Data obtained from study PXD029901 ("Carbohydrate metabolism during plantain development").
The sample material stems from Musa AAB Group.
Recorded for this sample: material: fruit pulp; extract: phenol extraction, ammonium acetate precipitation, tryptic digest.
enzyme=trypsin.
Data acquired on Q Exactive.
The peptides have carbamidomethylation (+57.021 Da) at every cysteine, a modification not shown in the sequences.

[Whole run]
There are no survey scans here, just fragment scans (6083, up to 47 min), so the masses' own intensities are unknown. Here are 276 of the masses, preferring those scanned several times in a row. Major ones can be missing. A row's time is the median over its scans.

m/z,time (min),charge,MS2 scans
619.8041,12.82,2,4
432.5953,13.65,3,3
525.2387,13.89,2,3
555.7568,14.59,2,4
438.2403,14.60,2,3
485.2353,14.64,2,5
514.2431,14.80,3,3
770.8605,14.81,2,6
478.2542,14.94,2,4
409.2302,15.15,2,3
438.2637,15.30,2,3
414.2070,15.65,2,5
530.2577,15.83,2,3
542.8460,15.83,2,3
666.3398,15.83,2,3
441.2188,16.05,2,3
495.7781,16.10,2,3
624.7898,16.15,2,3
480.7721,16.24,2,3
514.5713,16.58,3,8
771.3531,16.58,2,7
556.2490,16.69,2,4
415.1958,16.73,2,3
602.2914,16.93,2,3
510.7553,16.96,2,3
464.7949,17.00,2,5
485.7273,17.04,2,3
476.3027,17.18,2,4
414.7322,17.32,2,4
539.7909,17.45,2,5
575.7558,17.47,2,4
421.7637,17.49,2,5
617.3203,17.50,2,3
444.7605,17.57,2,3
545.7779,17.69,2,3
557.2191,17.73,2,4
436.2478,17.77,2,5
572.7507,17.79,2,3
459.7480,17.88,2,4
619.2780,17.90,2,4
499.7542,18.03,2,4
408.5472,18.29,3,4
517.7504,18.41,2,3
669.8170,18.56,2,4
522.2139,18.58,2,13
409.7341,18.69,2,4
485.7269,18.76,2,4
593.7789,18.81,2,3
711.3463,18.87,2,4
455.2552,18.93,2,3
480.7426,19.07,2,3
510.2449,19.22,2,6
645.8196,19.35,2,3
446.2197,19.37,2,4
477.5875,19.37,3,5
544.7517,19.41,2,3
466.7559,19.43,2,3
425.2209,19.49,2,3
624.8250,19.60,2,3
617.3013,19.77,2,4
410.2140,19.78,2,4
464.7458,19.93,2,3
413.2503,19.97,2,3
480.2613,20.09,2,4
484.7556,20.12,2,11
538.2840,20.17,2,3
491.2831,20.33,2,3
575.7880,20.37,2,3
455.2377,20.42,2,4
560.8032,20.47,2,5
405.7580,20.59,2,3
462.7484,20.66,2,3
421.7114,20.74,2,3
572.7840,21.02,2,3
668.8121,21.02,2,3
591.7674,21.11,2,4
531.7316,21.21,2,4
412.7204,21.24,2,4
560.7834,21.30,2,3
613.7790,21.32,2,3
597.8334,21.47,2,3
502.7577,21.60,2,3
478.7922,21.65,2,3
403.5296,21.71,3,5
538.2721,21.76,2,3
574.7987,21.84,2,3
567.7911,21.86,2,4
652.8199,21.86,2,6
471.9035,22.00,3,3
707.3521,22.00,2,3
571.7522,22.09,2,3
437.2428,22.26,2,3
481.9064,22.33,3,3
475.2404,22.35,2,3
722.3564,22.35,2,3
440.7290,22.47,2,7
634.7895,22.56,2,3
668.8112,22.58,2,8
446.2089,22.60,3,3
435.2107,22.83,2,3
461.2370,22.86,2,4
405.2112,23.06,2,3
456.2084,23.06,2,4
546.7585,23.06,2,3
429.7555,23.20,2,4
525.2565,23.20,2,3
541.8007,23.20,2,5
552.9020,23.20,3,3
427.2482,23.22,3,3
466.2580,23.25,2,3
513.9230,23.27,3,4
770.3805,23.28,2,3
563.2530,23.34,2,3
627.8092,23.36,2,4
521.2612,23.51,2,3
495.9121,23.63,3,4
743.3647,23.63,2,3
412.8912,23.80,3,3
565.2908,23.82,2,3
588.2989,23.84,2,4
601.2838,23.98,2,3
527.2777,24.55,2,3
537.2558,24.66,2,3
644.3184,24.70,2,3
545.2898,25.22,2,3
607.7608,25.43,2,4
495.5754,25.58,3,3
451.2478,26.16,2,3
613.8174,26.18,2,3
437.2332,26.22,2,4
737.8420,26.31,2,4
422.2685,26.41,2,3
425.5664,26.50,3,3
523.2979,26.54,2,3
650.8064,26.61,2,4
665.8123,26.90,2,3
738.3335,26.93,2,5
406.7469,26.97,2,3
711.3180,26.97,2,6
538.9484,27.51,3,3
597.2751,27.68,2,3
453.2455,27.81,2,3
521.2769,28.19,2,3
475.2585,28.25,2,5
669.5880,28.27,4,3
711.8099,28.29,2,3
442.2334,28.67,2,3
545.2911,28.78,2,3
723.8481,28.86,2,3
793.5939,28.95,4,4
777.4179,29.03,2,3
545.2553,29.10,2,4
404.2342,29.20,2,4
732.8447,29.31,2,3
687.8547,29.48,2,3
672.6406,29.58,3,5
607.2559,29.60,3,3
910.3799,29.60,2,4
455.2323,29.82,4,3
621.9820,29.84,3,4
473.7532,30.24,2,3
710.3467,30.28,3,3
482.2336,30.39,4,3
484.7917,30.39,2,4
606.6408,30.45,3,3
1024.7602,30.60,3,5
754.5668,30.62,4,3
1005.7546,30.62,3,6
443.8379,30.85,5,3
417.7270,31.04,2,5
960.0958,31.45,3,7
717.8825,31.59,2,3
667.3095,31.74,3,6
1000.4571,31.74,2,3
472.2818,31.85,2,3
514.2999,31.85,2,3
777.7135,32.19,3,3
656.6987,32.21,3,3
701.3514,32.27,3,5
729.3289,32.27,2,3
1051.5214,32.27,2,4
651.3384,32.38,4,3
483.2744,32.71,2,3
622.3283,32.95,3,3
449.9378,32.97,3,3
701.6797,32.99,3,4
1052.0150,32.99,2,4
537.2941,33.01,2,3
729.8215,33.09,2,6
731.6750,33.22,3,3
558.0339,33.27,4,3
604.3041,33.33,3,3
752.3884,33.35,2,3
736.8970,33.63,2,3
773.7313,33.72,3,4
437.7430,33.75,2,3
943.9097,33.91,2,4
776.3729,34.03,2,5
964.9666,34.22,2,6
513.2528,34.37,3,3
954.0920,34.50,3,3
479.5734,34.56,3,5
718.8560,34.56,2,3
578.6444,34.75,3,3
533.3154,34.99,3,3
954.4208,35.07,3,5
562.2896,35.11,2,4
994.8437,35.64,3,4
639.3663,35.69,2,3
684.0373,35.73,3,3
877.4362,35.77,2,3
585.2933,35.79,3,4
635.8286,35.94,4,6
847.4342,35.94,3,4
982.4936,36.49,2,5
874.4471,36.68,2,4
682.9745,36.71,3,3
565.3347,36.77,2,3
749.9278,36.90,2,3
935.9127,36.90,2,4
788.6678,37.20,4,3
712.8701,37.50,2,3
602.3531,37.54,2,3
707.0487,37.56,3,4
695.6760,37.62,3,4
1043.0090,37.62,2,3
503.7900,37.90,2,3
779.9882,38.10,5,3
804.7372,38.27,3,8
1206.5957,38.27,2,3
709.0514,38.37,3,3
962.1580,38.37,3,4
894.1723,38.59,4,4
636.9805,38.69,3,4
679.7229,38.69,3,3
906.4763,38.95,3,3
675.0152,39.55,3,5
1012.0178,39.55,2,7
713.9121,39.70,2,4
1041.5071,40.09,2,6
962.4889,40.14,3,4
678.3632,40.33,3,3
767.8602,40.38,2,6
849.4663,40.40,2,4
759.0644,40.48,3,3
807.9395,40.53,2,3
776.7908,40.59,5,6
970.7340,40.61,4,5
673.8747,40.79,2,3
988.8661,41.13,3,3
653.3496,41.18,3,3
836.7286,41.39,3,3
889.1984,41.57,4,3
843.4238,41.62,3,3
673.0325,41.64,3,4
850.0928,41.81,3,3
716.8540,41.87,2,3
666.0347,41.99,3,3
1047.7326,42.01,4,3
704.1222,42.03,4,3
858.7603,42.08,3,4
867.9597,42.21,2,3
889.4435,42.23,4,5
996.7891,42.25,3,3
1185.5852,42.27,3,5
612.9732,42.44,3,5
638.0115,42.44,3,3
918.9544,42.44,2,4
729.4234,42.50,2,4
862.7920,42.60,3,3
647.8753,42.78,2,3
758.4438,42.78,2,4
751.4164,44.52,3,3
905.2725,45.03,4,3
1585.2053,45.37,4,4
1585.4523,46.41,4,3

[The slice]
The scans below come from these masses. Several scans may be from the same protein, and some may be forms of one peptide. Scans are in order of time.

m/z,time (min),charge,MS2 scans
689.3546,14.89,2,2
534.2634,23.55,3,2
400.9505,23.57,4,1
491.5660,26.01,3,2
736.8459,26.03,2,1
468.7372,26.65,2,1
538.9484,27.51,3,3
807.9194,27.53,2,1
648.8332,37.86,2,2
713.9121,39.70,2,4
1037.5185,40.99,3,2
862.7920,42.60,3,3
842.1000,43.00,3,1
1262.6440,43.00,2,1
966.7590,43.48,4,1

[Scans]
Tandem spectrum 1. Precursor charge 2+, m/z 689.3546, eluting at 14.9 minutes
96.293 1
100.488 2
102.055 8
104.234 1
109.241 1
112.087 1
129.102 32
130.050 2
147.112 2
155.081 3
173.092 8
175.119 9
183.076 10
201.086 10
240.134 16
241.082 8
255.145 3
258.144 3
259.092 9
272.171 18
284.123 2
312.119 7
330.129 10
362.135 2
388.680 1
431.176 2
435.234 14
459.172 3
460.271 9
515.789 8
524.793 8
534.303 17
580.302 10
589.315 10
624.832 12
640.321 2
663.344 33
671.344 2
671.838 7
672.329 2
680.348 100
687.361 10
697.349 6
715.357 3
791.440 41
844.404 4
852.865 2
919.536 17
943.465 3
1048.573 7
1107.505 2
Fragment ions:
y1 175.119
y2 272.171
y3 435.234
y4 534.303
y5 663.344
y6 791.440
y7 919.536
y7(2+) 460.271
y8 1048.573
y8(2+) 524.793
y9(2+) 589.315
y10(2+) 624.832
b2 201.086
b3 330.129
b4 459.172
b6 715.357
b7 844.404
b8 943.465
y2-NH3 255.145
y8-H2O(2+) 515.789
y9-H2O(2+) 580.302
b2-H2O 183.076
b3-H2O 312.119
b6-H2O 697.349
a1 102.055
a2 173.092
a4 431.176
a6 687.361
precursor-H2O(2+) 680.348
int. EK-H2O 240.134
int. EE-H2O 241.082
int. EK 258.144
int. EE 259.092
R-NH3 immonium 112.087
ID: EAEEKKEVYPR - 99%

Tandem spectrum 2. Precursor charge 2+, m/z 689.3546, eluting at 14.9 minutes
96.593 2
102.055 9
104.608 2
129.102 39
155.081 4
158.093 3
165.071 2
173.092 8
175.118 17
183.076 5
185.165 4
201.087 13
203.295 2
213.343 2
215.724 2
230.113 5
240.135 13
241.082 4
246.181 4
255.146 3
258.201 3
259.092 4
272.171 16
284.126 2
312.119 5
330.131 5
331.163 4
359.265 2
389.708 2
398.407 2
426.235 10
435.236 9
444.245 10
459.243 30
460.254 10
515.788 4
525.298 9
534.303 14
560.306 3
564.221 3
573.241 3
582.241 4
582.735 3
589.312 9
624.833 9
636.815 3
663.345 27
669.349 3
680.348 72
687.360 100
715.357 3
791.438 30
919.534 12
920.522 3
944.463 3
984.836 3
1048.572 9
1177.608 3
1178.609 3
The same precursor as scan 1 and at about the same time. The peaks in common include that scan's y3, y4, y5, y6, y7, y8, y9(2+) and y10(2+).
Fragment ions:
y1 175.118
y2 272.171
y3 435.236
y4 534.303
y5 663.345
y6 791.438
y7 919.534
y8 1048.572
y9 1177.608
y9(2+) 589.312
y10(2+) 624.833
b2 201.087
b3 330.131
b6 715.357
y1-NH3 158.093
y2-NH3 255.146
y8-H2O(2+) 515.788
b2-H2O 183.076
b3-H2O 312.119
a1 102.055
a2 173.092
precursor-H2O(2+) 680.348
int. EE-H2O 241.082
int. EE 259.092
y9 M+1 1178.609
ID: EAEEKKEVYPR - 99%

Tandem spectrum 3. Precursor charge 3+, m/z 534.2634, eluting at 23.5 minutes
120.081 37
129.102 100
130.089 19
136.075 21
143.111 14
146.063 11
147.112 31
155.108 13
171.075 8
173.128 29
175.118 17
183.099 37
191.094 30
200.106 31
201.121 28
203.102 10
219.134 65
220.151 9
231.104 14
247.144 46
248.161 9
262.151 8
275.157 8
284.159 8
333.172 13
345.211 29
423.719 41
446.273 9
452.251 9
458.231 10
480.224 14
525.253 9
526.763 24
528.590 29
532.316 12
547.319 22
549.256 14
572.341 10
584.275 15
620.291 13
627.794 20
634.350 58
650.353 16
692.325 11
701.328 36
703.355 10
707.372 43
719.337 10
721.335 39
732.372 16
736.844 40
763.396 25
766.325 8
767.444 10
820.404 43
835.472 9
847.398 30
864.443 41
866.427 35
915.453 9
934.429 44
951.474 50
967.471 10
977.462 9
Fragment ions:
y1 147.112
y2 248.161
y4 452.251
y6 650.353
y7 707.372
y8 835.472
y10(2+) 526.763
y11(2+) 584.275
y12(2+) 627.794
y13(2+) 701.328
y14(2+) 736.844
b7 766.325
y1-H2O 129.102
y13-H2O(2+) 692.325
b14-NH3(2+) 719.337
precursor-NH3(3+) 528.590
F immonium 120.081
ID: KAFSN(deam)GCKGPTFGTK - 99%

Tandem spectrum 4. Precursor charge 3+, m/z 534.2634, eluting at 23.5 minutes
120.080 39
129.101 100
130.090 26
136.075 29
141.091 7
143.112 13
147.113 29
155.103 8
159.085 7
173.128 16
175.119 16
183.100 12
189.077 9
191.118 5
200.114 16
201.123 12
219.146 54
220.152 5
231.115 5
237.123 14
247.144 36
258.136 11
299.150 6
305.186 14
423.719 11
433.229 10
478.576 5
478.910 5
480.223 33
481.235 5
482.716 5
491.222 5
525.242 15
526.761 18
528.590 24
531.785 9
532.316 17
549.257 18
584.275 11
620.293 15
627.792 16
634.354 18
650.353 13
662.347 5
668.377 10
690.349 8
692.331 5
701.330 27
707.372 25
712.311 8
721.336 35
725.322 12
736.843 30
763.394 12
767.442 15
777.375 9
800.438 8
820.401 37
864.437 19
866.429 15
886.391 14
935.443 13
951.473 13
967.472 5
The same precursor as scan 3 and at about the same time. The peaks in common include scan 3's y1, y6, y7, y10(2+), y11(2+), y12(2+), y13(2+) and y14(2+).
Fragment ions:
y1 147.113
y3 305.186
y6 650.353
y7 707.372
y10(2+) 526.761
y11(2+) 584.275
y12(2+) 627.792
y13(2+) 701.330
y14(2+) 736.843
b5 549.257
y1-H2O 129.101
y7-NH3 690.349
y13-H2O(2+) 692.331
precursor-NH3(3+) 528.590
F immonium 120.080
ID: KAFSN(deam)GCKGPTFGTK - 99%

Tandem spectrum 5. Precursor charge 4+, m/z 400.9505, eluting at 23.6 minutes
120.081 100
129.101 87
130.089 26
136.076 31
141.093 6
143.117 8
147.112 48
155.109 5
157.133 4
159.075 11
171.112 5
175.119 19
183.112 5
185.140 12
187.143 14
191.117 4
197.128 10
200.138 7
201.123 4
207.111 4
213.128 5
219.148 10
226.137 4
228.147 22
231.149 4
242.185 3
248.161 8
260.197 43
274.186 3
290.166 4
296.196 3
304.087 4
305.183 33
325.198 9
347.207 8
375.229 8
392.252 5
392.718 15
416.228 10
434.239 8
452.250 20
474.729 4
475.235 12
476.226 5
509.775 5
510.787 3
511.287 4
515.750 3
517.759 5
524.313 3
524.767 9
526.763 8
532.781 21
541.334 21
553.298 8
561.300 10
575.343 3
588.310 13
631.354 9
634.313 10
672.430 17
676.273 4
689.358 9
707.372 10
Same neutral mass as scan 3, in a different charge state and at about the same time. The peaks in common include scan 3's y1, y2, y4, y7 and y10(2+).
Fragment ions:
y1 147.112
y2 248.161
y3 305.183
y4 452.250
y5 553.298
y7 707.372
y10(2+) 526.763
b2 200.138
b3 347.207
b4 434.239
b9(2+) 476.226
y1-H2O 129.101
y1-NH3 130.089
y7-H2O 689.358
y10-H2O(2+) 517.759
b2-NH3 183.112
b4-H2O 416.228
F immonium 120.081
ID: KAFSN(deam)GCKGPTFGTK - 90%

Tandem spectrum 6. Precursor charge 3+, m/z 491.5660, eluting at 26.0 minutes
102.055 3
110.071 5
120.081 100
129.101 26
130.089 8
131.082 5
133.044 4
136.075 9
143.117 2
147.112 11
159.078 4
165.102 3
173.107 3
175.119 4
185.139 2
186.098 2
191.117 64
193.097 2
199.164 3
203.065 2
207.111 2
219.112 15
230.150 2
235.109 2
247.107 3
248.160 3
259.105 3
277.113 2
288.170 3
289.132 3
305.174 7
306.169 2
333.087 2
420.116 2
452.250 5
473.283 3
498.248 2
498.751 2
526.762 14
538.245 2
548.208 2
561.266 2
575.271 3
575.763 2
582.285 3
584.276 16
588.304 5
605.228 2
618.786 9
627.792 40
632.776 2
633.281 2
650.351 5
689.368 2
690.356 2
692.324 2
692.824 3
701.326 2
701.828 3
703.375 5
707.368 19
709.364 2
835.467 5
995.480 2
Against scan 3, this peptide measures about 128.09 Da lighter. Shared peaks include that scan's y4, y6, y7, y8, y10(2+), y11(2+), y12(2+) and y13(2+).
Fragment ions:
y1 147.112
y2 248.160
y4 452.250
y6 650.351
y7 707.368
y8 835.467
y9(2+) 498.248
y10(2+) 526.762
y11(2+) 584.276
y12(2+) 627.792
y13(2+) 701.326
b2 219.112
y1-H2O 129.101
y2-H2O 230.150
y11-H2O(2+) 575.271
y12-H2O(2+) 618.786
y13-H2O(2+) 692.324
a2 191.117
int. GT-CO 131.082
int. GT 159.078
int. SN(deam) 203.065
int. FS-CO 207.111
int. FS 235.109
int. CK 289.132
int. N(deam)GC 333.087
int. SN(deam)GC 420.116
F immonium 120.081
C(cam) immonium 133.044
y9(2+) M+1 498.751
y13-H2O(2+) M+1 692.824
y13(2+) M+1 701.828
ID: AFSN(deam)GCKGPTFGTK - 99%

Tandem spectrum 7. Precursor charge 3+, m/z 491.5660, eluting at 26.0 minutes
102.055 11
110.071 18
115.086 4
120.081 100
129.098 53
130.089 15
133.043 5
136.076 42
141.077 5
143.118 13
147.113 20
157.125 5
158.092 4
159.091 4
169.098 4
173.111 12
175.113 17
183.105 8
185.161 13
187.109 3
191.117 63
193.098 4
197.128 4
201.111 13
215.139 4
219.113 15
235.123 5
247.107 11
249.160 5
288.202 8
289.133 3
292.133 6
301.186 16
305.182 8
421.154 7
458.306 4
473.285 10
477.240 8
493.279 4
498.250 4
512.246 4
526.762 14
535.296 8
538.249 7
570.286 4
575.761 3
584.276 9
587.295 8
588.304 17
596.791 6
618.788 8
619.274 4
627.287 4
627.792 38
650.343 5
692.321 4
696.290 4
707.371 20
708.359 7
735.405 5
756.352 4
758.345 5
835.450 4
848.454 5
Same precursor as scan 6 and at about the same time. The peaks in common include scan 6's b2, y1, y7, y9(2+), y10(2+), y11(2+) and y12(2+).
Fragment ions:
y1 147.113
y3 305.182
y7 707.371
y9(2+) 498.250
y10(2+) 526.762
y11(2+) 584.276
y12(2+) 627.792
b2 219.113
y12-H2O(2+) 618.788
y12-NH3(2+) 619.274
y13-H2O(2+) 692.321
a2 191.117
int. CK 289.133
F immonium 120.081
C(cam) immonium 133.043
ID: AFSN(deam)GCKGPTFGTK - 99%

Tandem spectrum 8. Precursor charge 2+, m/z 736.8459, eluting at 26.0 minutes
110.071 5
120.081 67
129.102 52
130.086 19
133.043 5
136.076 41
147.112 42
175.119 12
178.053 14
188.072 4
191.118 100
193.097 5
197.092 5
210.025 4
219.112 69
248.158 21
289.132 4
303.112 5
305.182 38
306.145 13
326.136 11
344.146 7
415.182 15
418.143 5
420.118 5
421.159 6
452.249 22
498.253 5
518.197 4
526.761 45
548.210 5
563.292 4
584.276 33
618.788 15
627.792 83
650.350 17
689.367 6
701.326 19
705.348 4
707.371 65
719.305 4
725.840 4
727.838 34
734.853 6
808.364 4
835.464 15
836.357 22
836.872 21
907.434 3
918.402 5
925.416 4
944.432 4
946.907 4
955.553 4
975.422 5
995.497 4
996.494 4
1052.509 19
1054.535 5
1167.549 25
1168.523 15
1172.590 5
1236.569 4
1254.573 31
The same neutral mass as scan 6, at another charge and at about the same time. The peaks in common include scan 6's y6, y7, y8, y9(2+), y10(2+), y11(2+), y12(2+) and y13(2+).
Fragment ions:
y1 147.112
y2 248.158
y3 305.182
y4 452.249
y6 650.350
y7 707.371
y8 835.464
y9 995.497
y9(2+) 498.253
y10 1052.509
y10(2+) 526.761
y11 1167.549
y11(2+) 584.276
y12 1254.573
y12(2+) 627.792
y13(2+) 701.326
b2 219.112
b3 306.145
y1-H2O 129.102
y1-NH3 130.086
y7-H2O 689.367
y12-H2O 1236.569
y12-H2O(2+) 618.788
a2 191.118
precursor-H2O(2+) 727.838
int. CK 289.132
int. SN(deam)GC 420.118
F immonium 120.081
C(cam) immonium 133.043
y9 M+1 996.494
ID: AFSN(deam)GCKGPTFGTK - 99%

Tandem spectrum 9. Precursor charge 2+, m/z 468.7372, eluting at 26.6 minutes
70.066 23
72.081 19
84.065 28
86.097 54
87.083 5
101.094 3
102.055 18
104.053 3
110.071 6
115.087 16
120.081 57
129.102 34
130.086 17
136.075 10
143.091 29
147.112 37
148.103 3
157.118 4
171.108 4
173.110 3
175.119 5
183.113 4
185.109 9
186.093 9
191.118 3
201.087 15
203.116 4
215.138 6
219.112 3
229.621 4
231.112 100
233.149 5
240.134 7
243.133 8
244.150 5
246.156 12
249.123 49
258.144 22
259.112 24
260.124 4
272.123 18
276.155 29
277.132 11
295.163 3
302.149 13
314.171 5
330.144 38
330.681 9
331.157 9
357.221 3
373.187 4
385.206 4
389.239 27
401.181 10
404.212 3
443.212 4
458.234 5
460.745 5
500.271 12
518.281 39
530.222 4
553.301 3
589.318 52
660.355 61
Fragment ions:
y1 147.112
y2 276.155
y3 389.239
y4 518.281
y5 589.318
y5(2+) 295.163
y6 660.355
y6(2+) 330.681
y7(2+) 404.212
y1-H2O 129.102
y1-NH3 130.086
y2-H2O 258.144
y4-H2O 500.271
b3-H2O 330.144
b4-H2O 401.181
b5-H2O 530.222
a1 102.055
a2 249.123
int. FA-CO 191.118
int. AE 201.087
int. EI-CO 215.138
int. FA 219.112
int. EI 243.133
int. AAE 272.123
int. AEI 314.171
int. AAEI 385.206
int. AEIE 443.212
L/I immonium 86.097
F immonium 120.081
ID: EFAAEIEK - 99%

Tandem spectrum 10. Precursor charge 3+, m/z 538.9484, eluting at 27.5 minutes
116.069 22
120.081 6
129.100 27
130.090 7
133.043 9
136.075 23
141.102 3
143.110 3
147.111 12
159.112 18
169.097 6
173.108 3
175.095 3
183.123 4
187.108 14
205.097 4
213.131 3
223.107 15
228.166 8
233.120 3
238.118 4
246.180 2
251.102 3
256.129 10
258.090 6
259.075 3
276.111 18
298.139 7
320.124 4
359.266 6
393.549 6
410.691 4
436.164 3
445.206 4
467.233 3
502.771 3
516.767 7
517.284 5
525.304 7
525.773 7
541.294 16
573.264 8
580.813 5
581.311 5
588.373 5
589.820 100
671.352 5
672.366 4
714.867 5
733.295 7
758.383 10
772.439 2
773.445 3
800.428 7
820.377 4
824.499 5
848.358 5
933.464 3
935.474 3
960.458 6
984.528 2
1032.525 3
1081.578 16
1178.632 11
Fragment ions:
y1 147.111
y2 246.180
y3 359.266
y7 824.499
y8 984.528
y9 1081.578
y9(2+) 541.294
y10 1178.632
y10(2+) 589.820
y11(2+) 671.352
y12(2+) 714.867
y13(2+) 758.383
b2 187.108
y10-H2O(2+) 580.813
y10-NH3(2+) 581.311
b2-H2O 169.097
b3-H2O 256.129
a2 159.112
int. SY-CO 223.107
int. SY 251.102
int. PC 258.090
int. SYPP 445.206
C(cam) immonium 133.043
Y immonium 136.075
ID: VSSYPPCPRPDLVK - 99%
Probable co-eluting peptide: KVPAEFQCP [z=2] - y1 116.069, b5 525.304, b6 672.366, b7 800.428, y7 848.358, b8 960.458

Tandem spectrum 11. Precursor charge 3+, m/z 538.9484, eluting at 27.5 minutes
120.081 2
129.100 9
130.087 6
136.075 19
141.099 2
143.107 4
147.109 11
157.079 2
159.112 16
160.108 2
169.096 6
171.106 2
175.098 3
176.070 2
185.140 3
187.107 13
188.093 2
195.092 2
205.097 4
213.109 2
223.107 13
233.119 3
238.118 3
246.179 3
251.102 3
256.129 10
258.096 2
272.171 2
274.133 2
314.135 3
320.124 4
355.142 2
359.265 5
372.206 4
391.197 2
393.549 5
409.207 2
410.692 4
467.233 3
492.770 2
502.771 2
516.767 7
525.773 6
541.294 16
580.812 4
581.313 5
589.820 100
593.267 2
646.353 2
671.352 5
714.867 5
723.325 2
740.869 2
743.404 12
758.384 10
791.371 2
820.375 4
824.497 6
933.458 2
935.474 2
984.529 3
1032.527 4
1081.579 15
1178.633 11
The same precursor as scan 10 and at about the same time. Recurring here: scan 10's y8, y9, y9(2+), y10, y10(2+), y11(2+), y12(2+) and y13(2+).
Fragment ions:
y2 246.179
y3 359.265
y7 824.497
y8 984.529
y8(2+) 492.770
y9 1081.579
y9(2+) 541.294
y10 1178.633
y10(2+) 589.820
y11(2+) 671.352
y12(2+) 714.867
y13(2+) 758.384
b2 187.107
y1-NH3 130.087
y10-H2O(2+) 580.812
y10-NH3(2+) 581.313
b2-H2O 169.096
b3-H2O 256.129
a2 159.112
int. SY-CO 223.107
int. SY 251.102
int. PPC 355.142
int. PCPRPD 723.325
Y immonium 136.075
ID: VSSYPPCPRPDLVK - 99%

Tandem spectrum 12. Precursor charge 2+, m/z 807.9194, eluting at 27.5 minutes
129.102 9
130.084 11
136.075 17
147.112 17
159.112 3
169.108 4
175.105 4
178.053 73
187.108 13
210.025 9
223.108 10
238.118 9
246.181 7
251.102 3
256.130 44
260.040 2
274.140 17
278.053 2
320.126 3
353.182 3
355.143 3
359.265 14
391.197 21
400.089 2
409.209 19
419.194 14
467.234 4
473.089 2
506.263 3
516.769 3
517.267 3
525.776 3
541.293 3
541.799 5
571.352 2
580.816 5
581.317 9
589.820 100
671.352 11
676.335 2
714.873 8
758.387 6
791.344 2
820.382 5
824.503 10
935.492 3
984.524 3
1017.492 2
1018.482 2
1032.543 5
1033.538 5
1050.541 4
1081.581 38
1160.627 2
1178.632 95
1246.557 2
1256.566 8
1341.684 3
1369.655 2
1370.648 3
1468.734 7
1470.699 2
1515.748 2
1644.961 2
Same neutral mass as scan 10, in a different charge state and at about the same time. The peaks in common include scan 10's y8, y9, y9(2+), y10, y10(2+), y11(2+), y12(2+) and y13(2+).
Fragment ions:
y1 147.112
y2 246.181
y3 359.265
y5 571.352
y7 824.503
y8 984.524
y9 1081.581
y9(2+) 541.293
y10 1178.632
y10(2+) 589.820
y11 1341.684
y11(2+) 671.352
y12(2+) 714.873
y13 1515.748
y13(2+) 758.387
b2 187.108
b3 274.140
b7 791.344
b11 1256.566
b12 1369.655
b13 1468.734
y1-H2O 129.102
y1-NH3 130.084
y10-H2O 1160.627
y10-H2O(2+) 580.816
b3-H2O 256.130
b4-H2O 419.194
b12-H2O(2+) 676.335
a2 159.112
int. SY-CO 223.108
int. SY 251.102
int. PPC 355.143
Y immonium 136.075
b12 M+1 1370.648
ID: VSSYPPCPRPDLVK - 99%

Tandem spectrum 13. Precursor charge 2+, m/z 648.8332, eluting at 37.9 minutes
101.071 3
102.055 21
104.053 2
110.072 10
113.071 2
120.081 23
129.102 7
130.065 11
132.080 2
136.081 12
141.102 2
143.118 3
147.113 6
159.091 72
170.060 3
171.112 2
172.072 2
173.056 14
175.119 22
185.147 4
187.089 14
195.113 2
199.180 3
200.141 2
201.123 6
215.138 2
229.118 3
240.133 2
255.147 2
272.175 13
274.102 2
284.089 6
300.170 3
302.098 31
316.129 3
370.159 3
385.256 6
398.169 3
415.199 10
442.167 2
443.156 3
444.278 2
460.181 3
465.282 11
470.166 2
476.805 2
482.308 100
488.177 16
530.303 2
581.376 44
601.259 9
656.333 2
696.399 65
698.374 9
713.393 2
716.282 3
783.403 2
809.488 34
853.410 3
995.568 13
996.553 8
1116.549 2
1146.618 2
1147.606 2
Fragment ions:
y1 175.119
y3 385.256
y4 482.308
y5 581.376
y6 696.399
y7 809.488
y8 995.568
b2 173.056
b3 302.098
b4 488.177
b5 601.259
b6 716.282
y4-NH3 465.282
b3-H2O 284.089
b4-H2O 470.166
a3 274.102
a4 460.181
int. PP 195.113
int. LD-CO 201.123
int. LD 229.118
int. WL-CO 272.175
int. WL 300.170
int. EW 316.129
int. WLD 415.199
E immonium 102.055
W immonium 159.091
ID: DGEWLDVPPIR - 99%

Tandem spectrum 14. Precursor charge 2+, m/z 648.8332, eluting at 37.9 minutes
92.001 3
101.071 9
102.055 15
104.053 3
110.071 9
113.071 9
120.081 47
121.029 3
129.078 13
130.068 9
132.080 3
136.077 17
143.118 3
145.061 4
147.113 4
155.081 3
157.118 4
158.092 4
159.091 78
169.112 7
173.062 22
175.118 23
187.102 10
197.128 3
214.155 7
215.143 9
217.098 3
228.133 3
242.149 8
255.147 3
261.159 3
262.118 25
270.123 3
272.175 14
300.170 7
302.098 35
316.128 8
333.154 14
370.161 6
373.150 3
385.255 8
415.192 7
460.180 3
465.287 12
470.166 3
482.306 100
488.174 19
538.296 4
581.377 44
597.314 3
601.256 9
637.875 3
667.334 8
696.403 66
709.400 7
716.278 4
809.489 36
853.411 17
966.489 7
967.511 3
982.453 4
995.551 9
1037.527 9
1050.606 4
Same precursor as scan 13 and at about the same time. The peaks in common include that scan's b6, y1, y3, y4, y5, y6, y7 and y8.
Fragment ions:
y1 175.118
y3 385.255
y4 482.306
y5 581.377
y6 696.403
y7 809.489
y8 995.551
b3 302.098
b4 488.174
b5 601.256
b6 716.278
y1-NH3 158.092
y4-NH3 465.287
b4-H2O 470.166
a2 145.061
a4 460.180
int. VP 197.128
int. WL-CO 272.175
int. WL 300.170
int. EW 316.128
int. GEW 373.150
E immonium 102.055
W immonium 159.091
ID: DGEWLDVPPIR - 99%

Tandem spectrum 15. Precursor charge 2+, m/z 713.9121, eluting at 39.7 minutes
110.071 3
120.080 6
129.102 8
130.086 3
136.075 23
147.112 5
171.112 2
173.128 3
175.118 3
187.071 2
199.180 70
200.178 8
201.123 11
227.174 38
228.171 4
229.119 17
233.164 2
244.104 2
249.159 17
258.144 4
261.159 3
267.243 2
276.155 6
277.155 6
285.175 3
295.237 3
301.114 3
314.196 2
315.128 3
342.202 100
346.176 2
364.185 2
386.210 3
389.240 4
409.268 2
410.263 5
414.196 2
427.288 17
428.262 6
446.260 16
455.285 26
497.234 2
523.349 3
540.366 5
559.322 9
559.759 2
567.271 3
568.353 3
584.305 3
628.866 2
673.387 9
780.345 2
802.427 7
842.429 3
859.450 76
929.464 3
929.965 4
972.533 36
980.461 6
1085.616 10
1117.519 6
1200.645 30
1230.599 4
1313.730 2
Fragment ions:
y1 147.112
y2 276.155
y3 389.240
y4 446.260
y6 673.387
y7 802.427
y8 859.450
y9 972.533
y10 1085.616
y11 1200.645
y12 1313.730
b2 227.174
b3 342.202
b4 455.285
y1-H2O 129.102
y1-NH3 130.086
y2-H2O 258.144
y8-NH3 842.429
a2 199.180
a4 427.288
int. LG 171.112
int. GE 187.071
int. LD-CO 201.123
int. LD 229.119
int. GEN 301.114
int. LGEN 414.196
ID: LLDLLGENLGLEK - 99%

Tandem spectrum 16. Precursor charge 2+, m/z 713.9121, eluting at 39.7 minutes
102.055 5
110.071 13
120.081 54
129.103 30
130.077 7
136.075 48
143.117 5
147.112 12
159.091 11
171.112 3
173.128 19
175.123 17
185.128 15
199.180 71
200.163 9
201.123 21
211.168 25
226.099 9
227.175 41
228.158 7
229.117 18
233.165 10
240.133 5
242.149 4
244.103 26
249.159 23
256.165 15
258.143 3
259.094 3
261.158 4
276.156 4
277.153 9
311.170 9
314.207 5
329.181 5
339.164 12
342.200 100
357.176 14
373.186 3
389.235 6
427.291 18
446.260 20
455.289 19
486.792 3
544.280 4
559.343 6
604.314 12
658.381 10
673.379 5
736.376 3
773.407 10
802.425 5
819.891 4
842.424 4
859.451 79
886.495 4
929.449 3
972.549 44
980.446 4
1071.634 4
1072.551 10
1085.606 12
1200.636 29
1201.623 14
The same precursor as scan 15 and at about the same time. The peaks in common include scan 15's y3, y4, y6, y7, y8, y9, y10 and y11.
Fragment ions:
y1 147.112
y2 276.156
y3 389.235
y4 446.260
y5 559.343
y6 673.379
y7 802.425
y8 859.451
y9 972.549
y10 1085.606
y11 1200.636
b2 227.175
b3 342.200
b4 455.289
y1-H2O 129.103
y2-H2O 258.143
y8-NH3 842.424
a2 199.180
a3 314.207
a4 427.291
int. LG-CO 143.117
int. LG 171.112
int. LD-CO 201.123
int. LD 229.117
int. ENL-H2O 339.164
int. ENL 357.176
E immonium 102.055
ID: LLDLLGENLGLEK - 99%

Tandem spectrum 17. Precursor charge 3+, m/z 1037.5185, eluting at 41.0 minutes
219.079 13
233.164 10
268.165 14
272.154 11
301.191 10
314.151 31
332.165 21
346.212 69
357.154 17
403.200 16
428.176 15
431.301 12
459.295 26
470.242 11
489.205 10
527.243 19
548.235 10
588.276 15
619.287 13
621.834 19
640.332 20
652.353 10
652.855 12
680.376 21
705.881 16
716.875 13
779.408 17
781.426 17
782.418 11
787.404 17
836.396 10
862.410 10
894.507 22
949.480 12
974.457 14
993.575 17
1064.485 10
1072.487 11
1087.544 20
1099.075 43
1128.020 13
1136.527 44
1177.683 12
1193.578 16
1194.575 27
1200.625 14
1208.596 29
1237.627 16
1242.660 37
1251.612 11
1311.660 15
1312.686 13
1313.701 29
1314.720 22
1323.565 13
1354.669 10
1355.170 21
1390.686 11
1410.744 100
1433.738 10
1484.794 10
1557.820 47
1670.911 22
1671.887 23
Fragment ions:
y7 862.410
y11 1242.660
y11(2+) 621.834
y12 1313.701
y13 1410.744
y13(2+) 705.881
y14 1557.820
y14(2+) 779.408
y15 1670.911
y21(2+) 1099.075
y23(2+) 1237.627
y25(2+) 1354.669
b2 219.079
b3 332.165
b4 403.200
b3-H2O 314.151
b6-H2O 619.287
b13-H2O 1323.565
int. PGSDA 428.176
int. PGSDAV 527.243
y25(2+) M+1 1355.170
ID: MSIASFYNPGSDAVIFPAPALVEKEAEEK - 90%

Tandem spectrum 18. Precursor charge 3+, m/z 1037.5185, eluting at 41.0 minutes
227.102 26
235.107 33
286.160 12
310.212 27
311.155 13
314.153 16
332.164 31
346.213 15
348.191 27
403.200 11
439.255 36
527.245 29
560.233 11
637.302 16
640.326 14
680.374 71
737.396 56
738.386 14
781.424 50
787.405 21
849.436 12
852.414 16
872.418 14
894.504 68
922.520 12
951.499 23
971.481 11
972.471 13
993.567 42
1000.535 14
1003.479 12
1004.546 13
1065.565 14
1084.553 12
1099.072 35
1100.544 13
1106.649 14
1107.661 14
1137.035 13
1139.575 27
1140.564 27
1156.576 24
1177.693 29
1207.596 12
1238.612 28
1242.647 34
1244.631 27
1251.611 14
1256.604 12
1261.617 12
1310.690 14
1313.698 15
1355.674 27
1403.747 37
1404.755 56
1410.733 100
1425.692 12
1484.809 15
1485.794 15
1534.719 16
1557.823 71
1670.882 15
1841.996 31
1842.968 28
Same precursor as scan 17 and at about the same time. Recurring here: scan 17's b3, b4, y11, y12, y13, y14, y15 and y21(2+).
Fragment ions:
y11 1242.647
y12 1313.698
y13 1410.733
y14 1557.823
y15 1670.882
y21(2+) 1099.072
b3 332.164
b4 403.200
b6 637.302
b3-H2O 314.153
b24-H2O(2+) 1244.631
int. PGSDAV 527.245
ID: MSIASFYNPGSDAVIFPAPALVEKEAEEK - 90%

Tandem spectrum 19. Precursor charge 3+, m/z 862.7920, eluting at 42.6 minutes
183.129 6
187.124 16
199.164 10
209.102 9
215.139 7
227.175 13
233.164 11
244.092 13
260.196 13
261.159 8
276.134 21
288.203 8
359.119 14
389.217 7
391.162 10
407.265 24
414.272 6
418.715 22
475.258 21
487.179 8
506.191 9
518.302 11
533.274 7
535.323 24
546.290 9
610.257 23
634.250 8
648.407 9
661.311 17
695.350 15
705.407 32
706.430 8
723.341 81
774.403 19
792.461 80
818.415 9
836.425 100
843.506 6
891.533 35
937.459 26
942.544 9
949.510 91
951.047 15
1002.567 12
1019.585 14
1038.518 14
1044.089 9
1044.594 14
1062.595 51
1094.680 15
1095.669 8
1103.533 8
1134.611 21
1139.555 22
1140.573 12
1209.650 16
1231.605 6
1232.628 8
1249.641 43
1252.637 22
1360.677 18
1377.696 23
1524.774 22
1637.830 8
Fragment ions:
y2 260.196
y3 407.265
y4 535.323
y5 648.407
y7 792.461
y8 891.533
y9 1019.585
y10 1134.611
y11 1249.641
y12 1377.696
y13 1524.774
b2 209.102
b7 610.257
b8 723.341
b9 836.425
b9(2+) 418.715
b10 949.510
b10(2+) 475.258
b11 1062.595
b12 1209.650
y4-NH3 518.302
y9-NH3 1002.567
y12-NH3 1360.677
b9-H2O 818.415
a8 695.350
int. II 227.175
int. LF-CO 233.164
int. QD 244.092
int. LF 261.159
int. FQ 276.134
int. QDD 359.119
int. LFQ 389.217
int. FQD 391.162
int. QDDQ 487.179
int. FQDD 506.191
ID: AHTDAGGIILLFQDDQVSGLQFLK - 99%
Probable co-eluting peptide: TISGRPPLKIPINNALQSWLLTTYLDEELR [z=4] - b2 215.139, y2 288.203, y4 546.290, y5 661.311, y6 774.403, y7 937.459, y9 1139.555, y10 1252.637

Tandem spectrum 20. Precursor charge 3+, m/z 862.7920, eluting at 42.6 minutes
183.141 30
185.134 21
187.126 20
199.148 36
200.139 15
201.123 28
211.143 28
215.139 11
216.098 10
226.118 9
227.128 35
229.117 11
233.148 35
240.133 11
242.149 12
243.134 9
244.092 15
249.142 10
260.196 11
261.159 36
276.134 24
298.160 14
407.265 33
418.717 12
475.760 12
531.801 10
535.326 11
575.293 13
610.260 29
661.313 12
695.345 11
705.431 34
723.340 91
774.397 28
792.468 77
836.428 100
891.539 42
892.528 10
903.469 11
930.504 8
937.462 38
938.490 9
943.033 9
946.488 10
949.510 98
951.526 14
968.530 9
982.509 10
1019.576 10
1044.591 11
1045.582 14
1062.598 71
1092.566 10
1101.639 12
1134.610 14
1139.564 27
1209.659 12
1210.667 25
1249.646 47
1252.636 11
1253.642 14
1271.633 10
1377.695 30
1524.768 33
Same precursor as scan 19 and at about the same time. Recurring here: that scan's y4, y7, y8, y9, y10, y11, y12 and y13.
Fragment ions:
y2 260.196
y3 407.265
y4 535.326
y6 705.431
y7 792.468
y8 891.539
y9 1019.576
y10 1134.610
y11 1249.646
y12 1377.695
y13 1524.768
b7 610.260
b8 723.340
b9 836.428
b9(2+) 418.717
b10 949.510
b11 1062.598
b11(2+) 531.801
b12 1209.659
b11-H2O 1044.591
a8 695.345
int. QD-CO 216.098
int. LQ 242.149
int. QD 244.092
int. LF 261.159
int. FQ 276.134
ID: AHTDAGGIILLFQDDQVSGLQFLK - 99%
Probable co-eluting peptide: TISGRPPLKIPINNALQSWLLTTYLDEELR [z=4] - b2 215.139, y5 661.313, y6 774.397, y7 937.462, y9 1139.564, y10 1252.636

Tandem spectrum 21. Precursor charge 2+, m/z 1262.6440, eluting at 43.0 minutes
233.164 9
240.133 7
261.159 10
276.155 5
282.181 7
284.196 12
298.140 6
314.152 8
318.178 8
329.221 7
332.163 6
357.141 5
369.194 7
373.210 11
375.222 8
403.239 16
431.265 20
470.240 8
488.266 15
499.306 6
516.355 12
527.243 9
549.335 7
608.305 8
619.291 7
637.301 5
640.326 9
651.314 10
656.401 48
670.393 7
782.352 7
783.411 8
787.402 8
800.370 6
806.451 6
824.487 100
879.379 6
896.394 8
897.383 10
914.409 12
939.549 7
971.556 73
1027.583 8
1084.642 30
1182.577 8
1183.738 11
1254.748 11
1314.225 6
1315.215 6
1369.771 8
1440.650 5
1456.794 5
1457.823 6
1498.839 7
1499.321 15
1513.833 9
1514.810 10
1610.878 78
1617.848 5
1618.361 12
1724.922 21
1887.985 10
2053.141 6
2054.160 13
Relative to scan 17, the neutral mass is about 586.26 Da lighter. Shared peaks include that scan's b3. Moved by the same mass: that scan's y7 to 276.155 (y2 here), y11 to 656.401 (y6 here), y13 to 824.487 (y8 here), y14 to 971.556 (y9 here), y15 to 1084.642 (y10 here).
Fragment ions:
y2 276.155
y3 375.222
y6 656.401
y8 824.487
y9 971.556
y10 1084.642
y12 1254.748
y13 1369.771
y14 1456.794
y15 1513.833
y16 1610.878
y17 1724.922
y18 1887.985
b3 332.163
b6 637.301
b7 800.370
b8 914.409
b14 1440.650
b3-H2O 314.152
b6-H2O 619.291
b7-H2O 782.352
b8-H2O 896.394
b8-NH3 897.383
int. IF-CO 233.164
int. APA 240.133
int. IF 261.159
int. PAL 282.181
int. AVI 284.196
int. PGSD 357.141
int. AVIF 431.265
int. PGSDAV 527.243
int. PAPALV 549.335
ID: MSIASFYNPGSDAVIFPAPALVEK - 99%

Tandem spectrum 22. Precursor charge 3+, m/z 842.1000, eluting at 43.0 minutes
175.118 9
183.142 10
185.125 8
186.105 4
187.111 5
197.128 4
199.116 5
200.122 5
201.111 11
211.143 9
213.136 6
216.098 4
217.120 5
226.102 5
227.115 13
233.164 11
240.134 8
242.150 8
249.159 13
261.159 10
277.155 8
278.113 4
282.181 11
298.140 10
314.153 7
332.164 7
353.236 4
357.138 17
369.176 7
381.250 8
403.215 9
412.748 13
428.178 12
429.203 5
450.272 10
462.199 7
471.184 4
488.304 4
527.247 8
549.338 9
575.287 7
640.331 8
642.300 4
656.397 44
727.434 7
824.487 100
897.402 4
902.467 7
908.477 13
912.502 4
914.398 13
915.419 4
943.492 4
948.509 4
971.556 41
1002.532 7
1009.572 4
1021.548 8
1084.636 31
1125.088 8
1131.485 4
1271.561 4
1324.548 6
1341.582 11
The same neutral mass as scan 21, in a different charge state and at about the same time. The peaks in common include scan 21's b3, b8, y6, y8, y9 and y10.
Fragment ions:
y4 488.304
y6 656.397
y7 727.434
y8 824.487
y8(2+) 412.748
y9 971.556
y10 1084.636
b3 332.164
b8 914.398
b13 1341.582
b3-H2O 314.153
b13-NH3 1324.548
int. IF-CO 233.164
int. APA 240.134
int. IF 261.159
int. YN 278.113
int. PAL 282.181
int. PGSD 357.138
int. PALV 381.250
int. PGSDA 428.178
int. PAPAL 450.272
int. PGSDAV 527.247
int. PAPALV 549.338
ID: MSIASFYNPGSDAVIFPAPALVEK - 90%

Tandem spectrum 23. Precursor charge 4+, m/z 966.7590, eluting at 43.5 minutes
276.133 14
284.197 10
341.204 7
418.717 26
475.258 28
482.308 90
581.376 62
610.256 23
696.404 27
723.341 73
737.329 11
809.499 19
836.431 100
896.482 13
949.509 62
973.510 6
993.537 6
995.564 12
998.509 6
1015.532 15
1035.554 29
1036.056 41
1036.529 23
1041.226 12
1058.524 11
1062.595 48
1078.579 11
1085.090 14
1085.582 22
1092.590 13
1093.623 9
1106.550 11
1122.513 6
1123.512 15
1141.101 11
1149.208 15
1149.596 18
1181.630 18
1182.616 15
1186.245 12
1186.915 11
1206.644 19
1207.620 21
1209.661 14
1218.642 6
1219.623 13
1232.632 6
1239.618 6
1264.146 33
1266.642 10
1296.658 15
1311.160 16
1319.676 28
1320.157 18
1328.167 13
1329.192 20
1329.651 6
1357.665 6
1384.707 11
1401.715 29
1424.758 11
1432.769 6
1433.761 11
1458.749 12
Against scan 19, this peptide measures about 1277.65 Da heavier. Recurring here: that scan's b7, b8, b9, b9(2+), b10, b10(2+), b11 and b12.
Fragment ions:
y4 482.308
y5 581.376
y6 696.404
y8 995.564
y10 1181.630
y11 1296.658
y12 1424.758
y18(2+) 1035.554
y19(2+) 1085.090
y22(2+) 1264.146
y23(2+) 1328.167
y24(2+) 1401.715
y28(3+) 1085.582
b7 610.256
b8 723.341
b9 836.431
b9(2+) 418.717
b10 949.509
b10(2+) 475.258
b11 1062.595
b12 1209.661
int. FQ 276.133
int. GII 284.197
y18(2+) M+1 1036.056
ID: AHTDAGGIILLFQDDQVSGLQFLKDGEWLDVPPIR - 99%

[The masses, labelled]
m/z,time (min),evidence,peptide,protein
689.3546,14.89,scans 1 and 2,EAEEKKEVYPR,aminocyclopropanecarboxylate oxidase (A0A1L2FNE0)
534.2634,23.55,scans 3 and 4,KAFSN(deam)GCKGPTFGTK,aminocyclopropanecarboxylate oxidase (A0A1L2FNE0)
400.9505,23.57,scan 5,KAFSN(deam)GCKGPTFGTK,aminocyclopropanecarboxylate oxidase (A0A1L2FNE0)
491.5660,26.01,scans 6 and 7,AFSN(deam)GCKGPTFGTK,aminocyclopropanecarboxylate oxidase (A0A1L2FNE0)
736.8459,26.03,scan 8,AFSN(deam)GCKGPTFGTK,aminocyclopropanecarboxylate oxidase (A0A1L2FNE0)
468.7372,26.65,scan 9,EFAAEIEK,aminocyclopropanecarboxylate oxidase (A0A1L2FNE0)
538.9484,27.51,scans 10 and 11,VSSYPPCPRPDLVK,aminocyclopropanecarboxylate oxidase (A0A1L2FNE0)
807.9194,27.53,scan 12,VSSYPPCPRPDLVK,aminocyclopropanecarboxylate oxidase (A0A1L2FNE0)
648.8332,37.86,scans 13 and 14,DGEWLDVPPIR,aminocyclopropanecarboxylate oxidase (A0A1L2FNE0)
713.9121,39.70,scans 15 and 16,LLDLLGENLGLEK,aminocyclopropanecarboxylate oxidase (A0A1L2FNE0)
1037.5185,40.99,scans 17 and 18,MSIASFYNPGSDAVIFPAPALVEKEAEEK,aminocyclopropanecarboxylate oxidase (A0A1L2FNE0)
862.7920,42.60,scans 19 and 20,AHTDAGGIILLFQDDQVSGLQFLK,aminocyclopropanecarboxylate oxidase (A0A1L2FNE0)
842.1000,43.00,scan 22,MSIASFYNPGSDAVIFPAPALVEK,aminocyclopropanecarboxylate oxidase (A0A1L2FNE0)
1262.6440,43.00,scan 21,MSIASFYNPGSDAVIFPAPALVEK,aminocyclopropanecarboxylate oxidase (A0A1L2FNE0)
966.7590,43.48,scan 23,AHTDAGGIILLFQDDQVSGLQFLKDGEWLDVPPIR,aminocyclopropanecarboxylate oxidase (A0A1L2FNE0)

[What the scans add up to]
- Scans 1, 2, 3, 4, 5, 6, 7, 8, 9, 10, 11, 12, 13, 14, 15, 16, 17, 18, 19, 20, 21, 22 and 23: 11 peptides of aminocyclopropanecarboxylate oxidase (A0A1L2FNE0, Musa AAB). These scans cover residues 115-122, 127-139, 144-172, 176-210 and 245-279 of its 318 residues.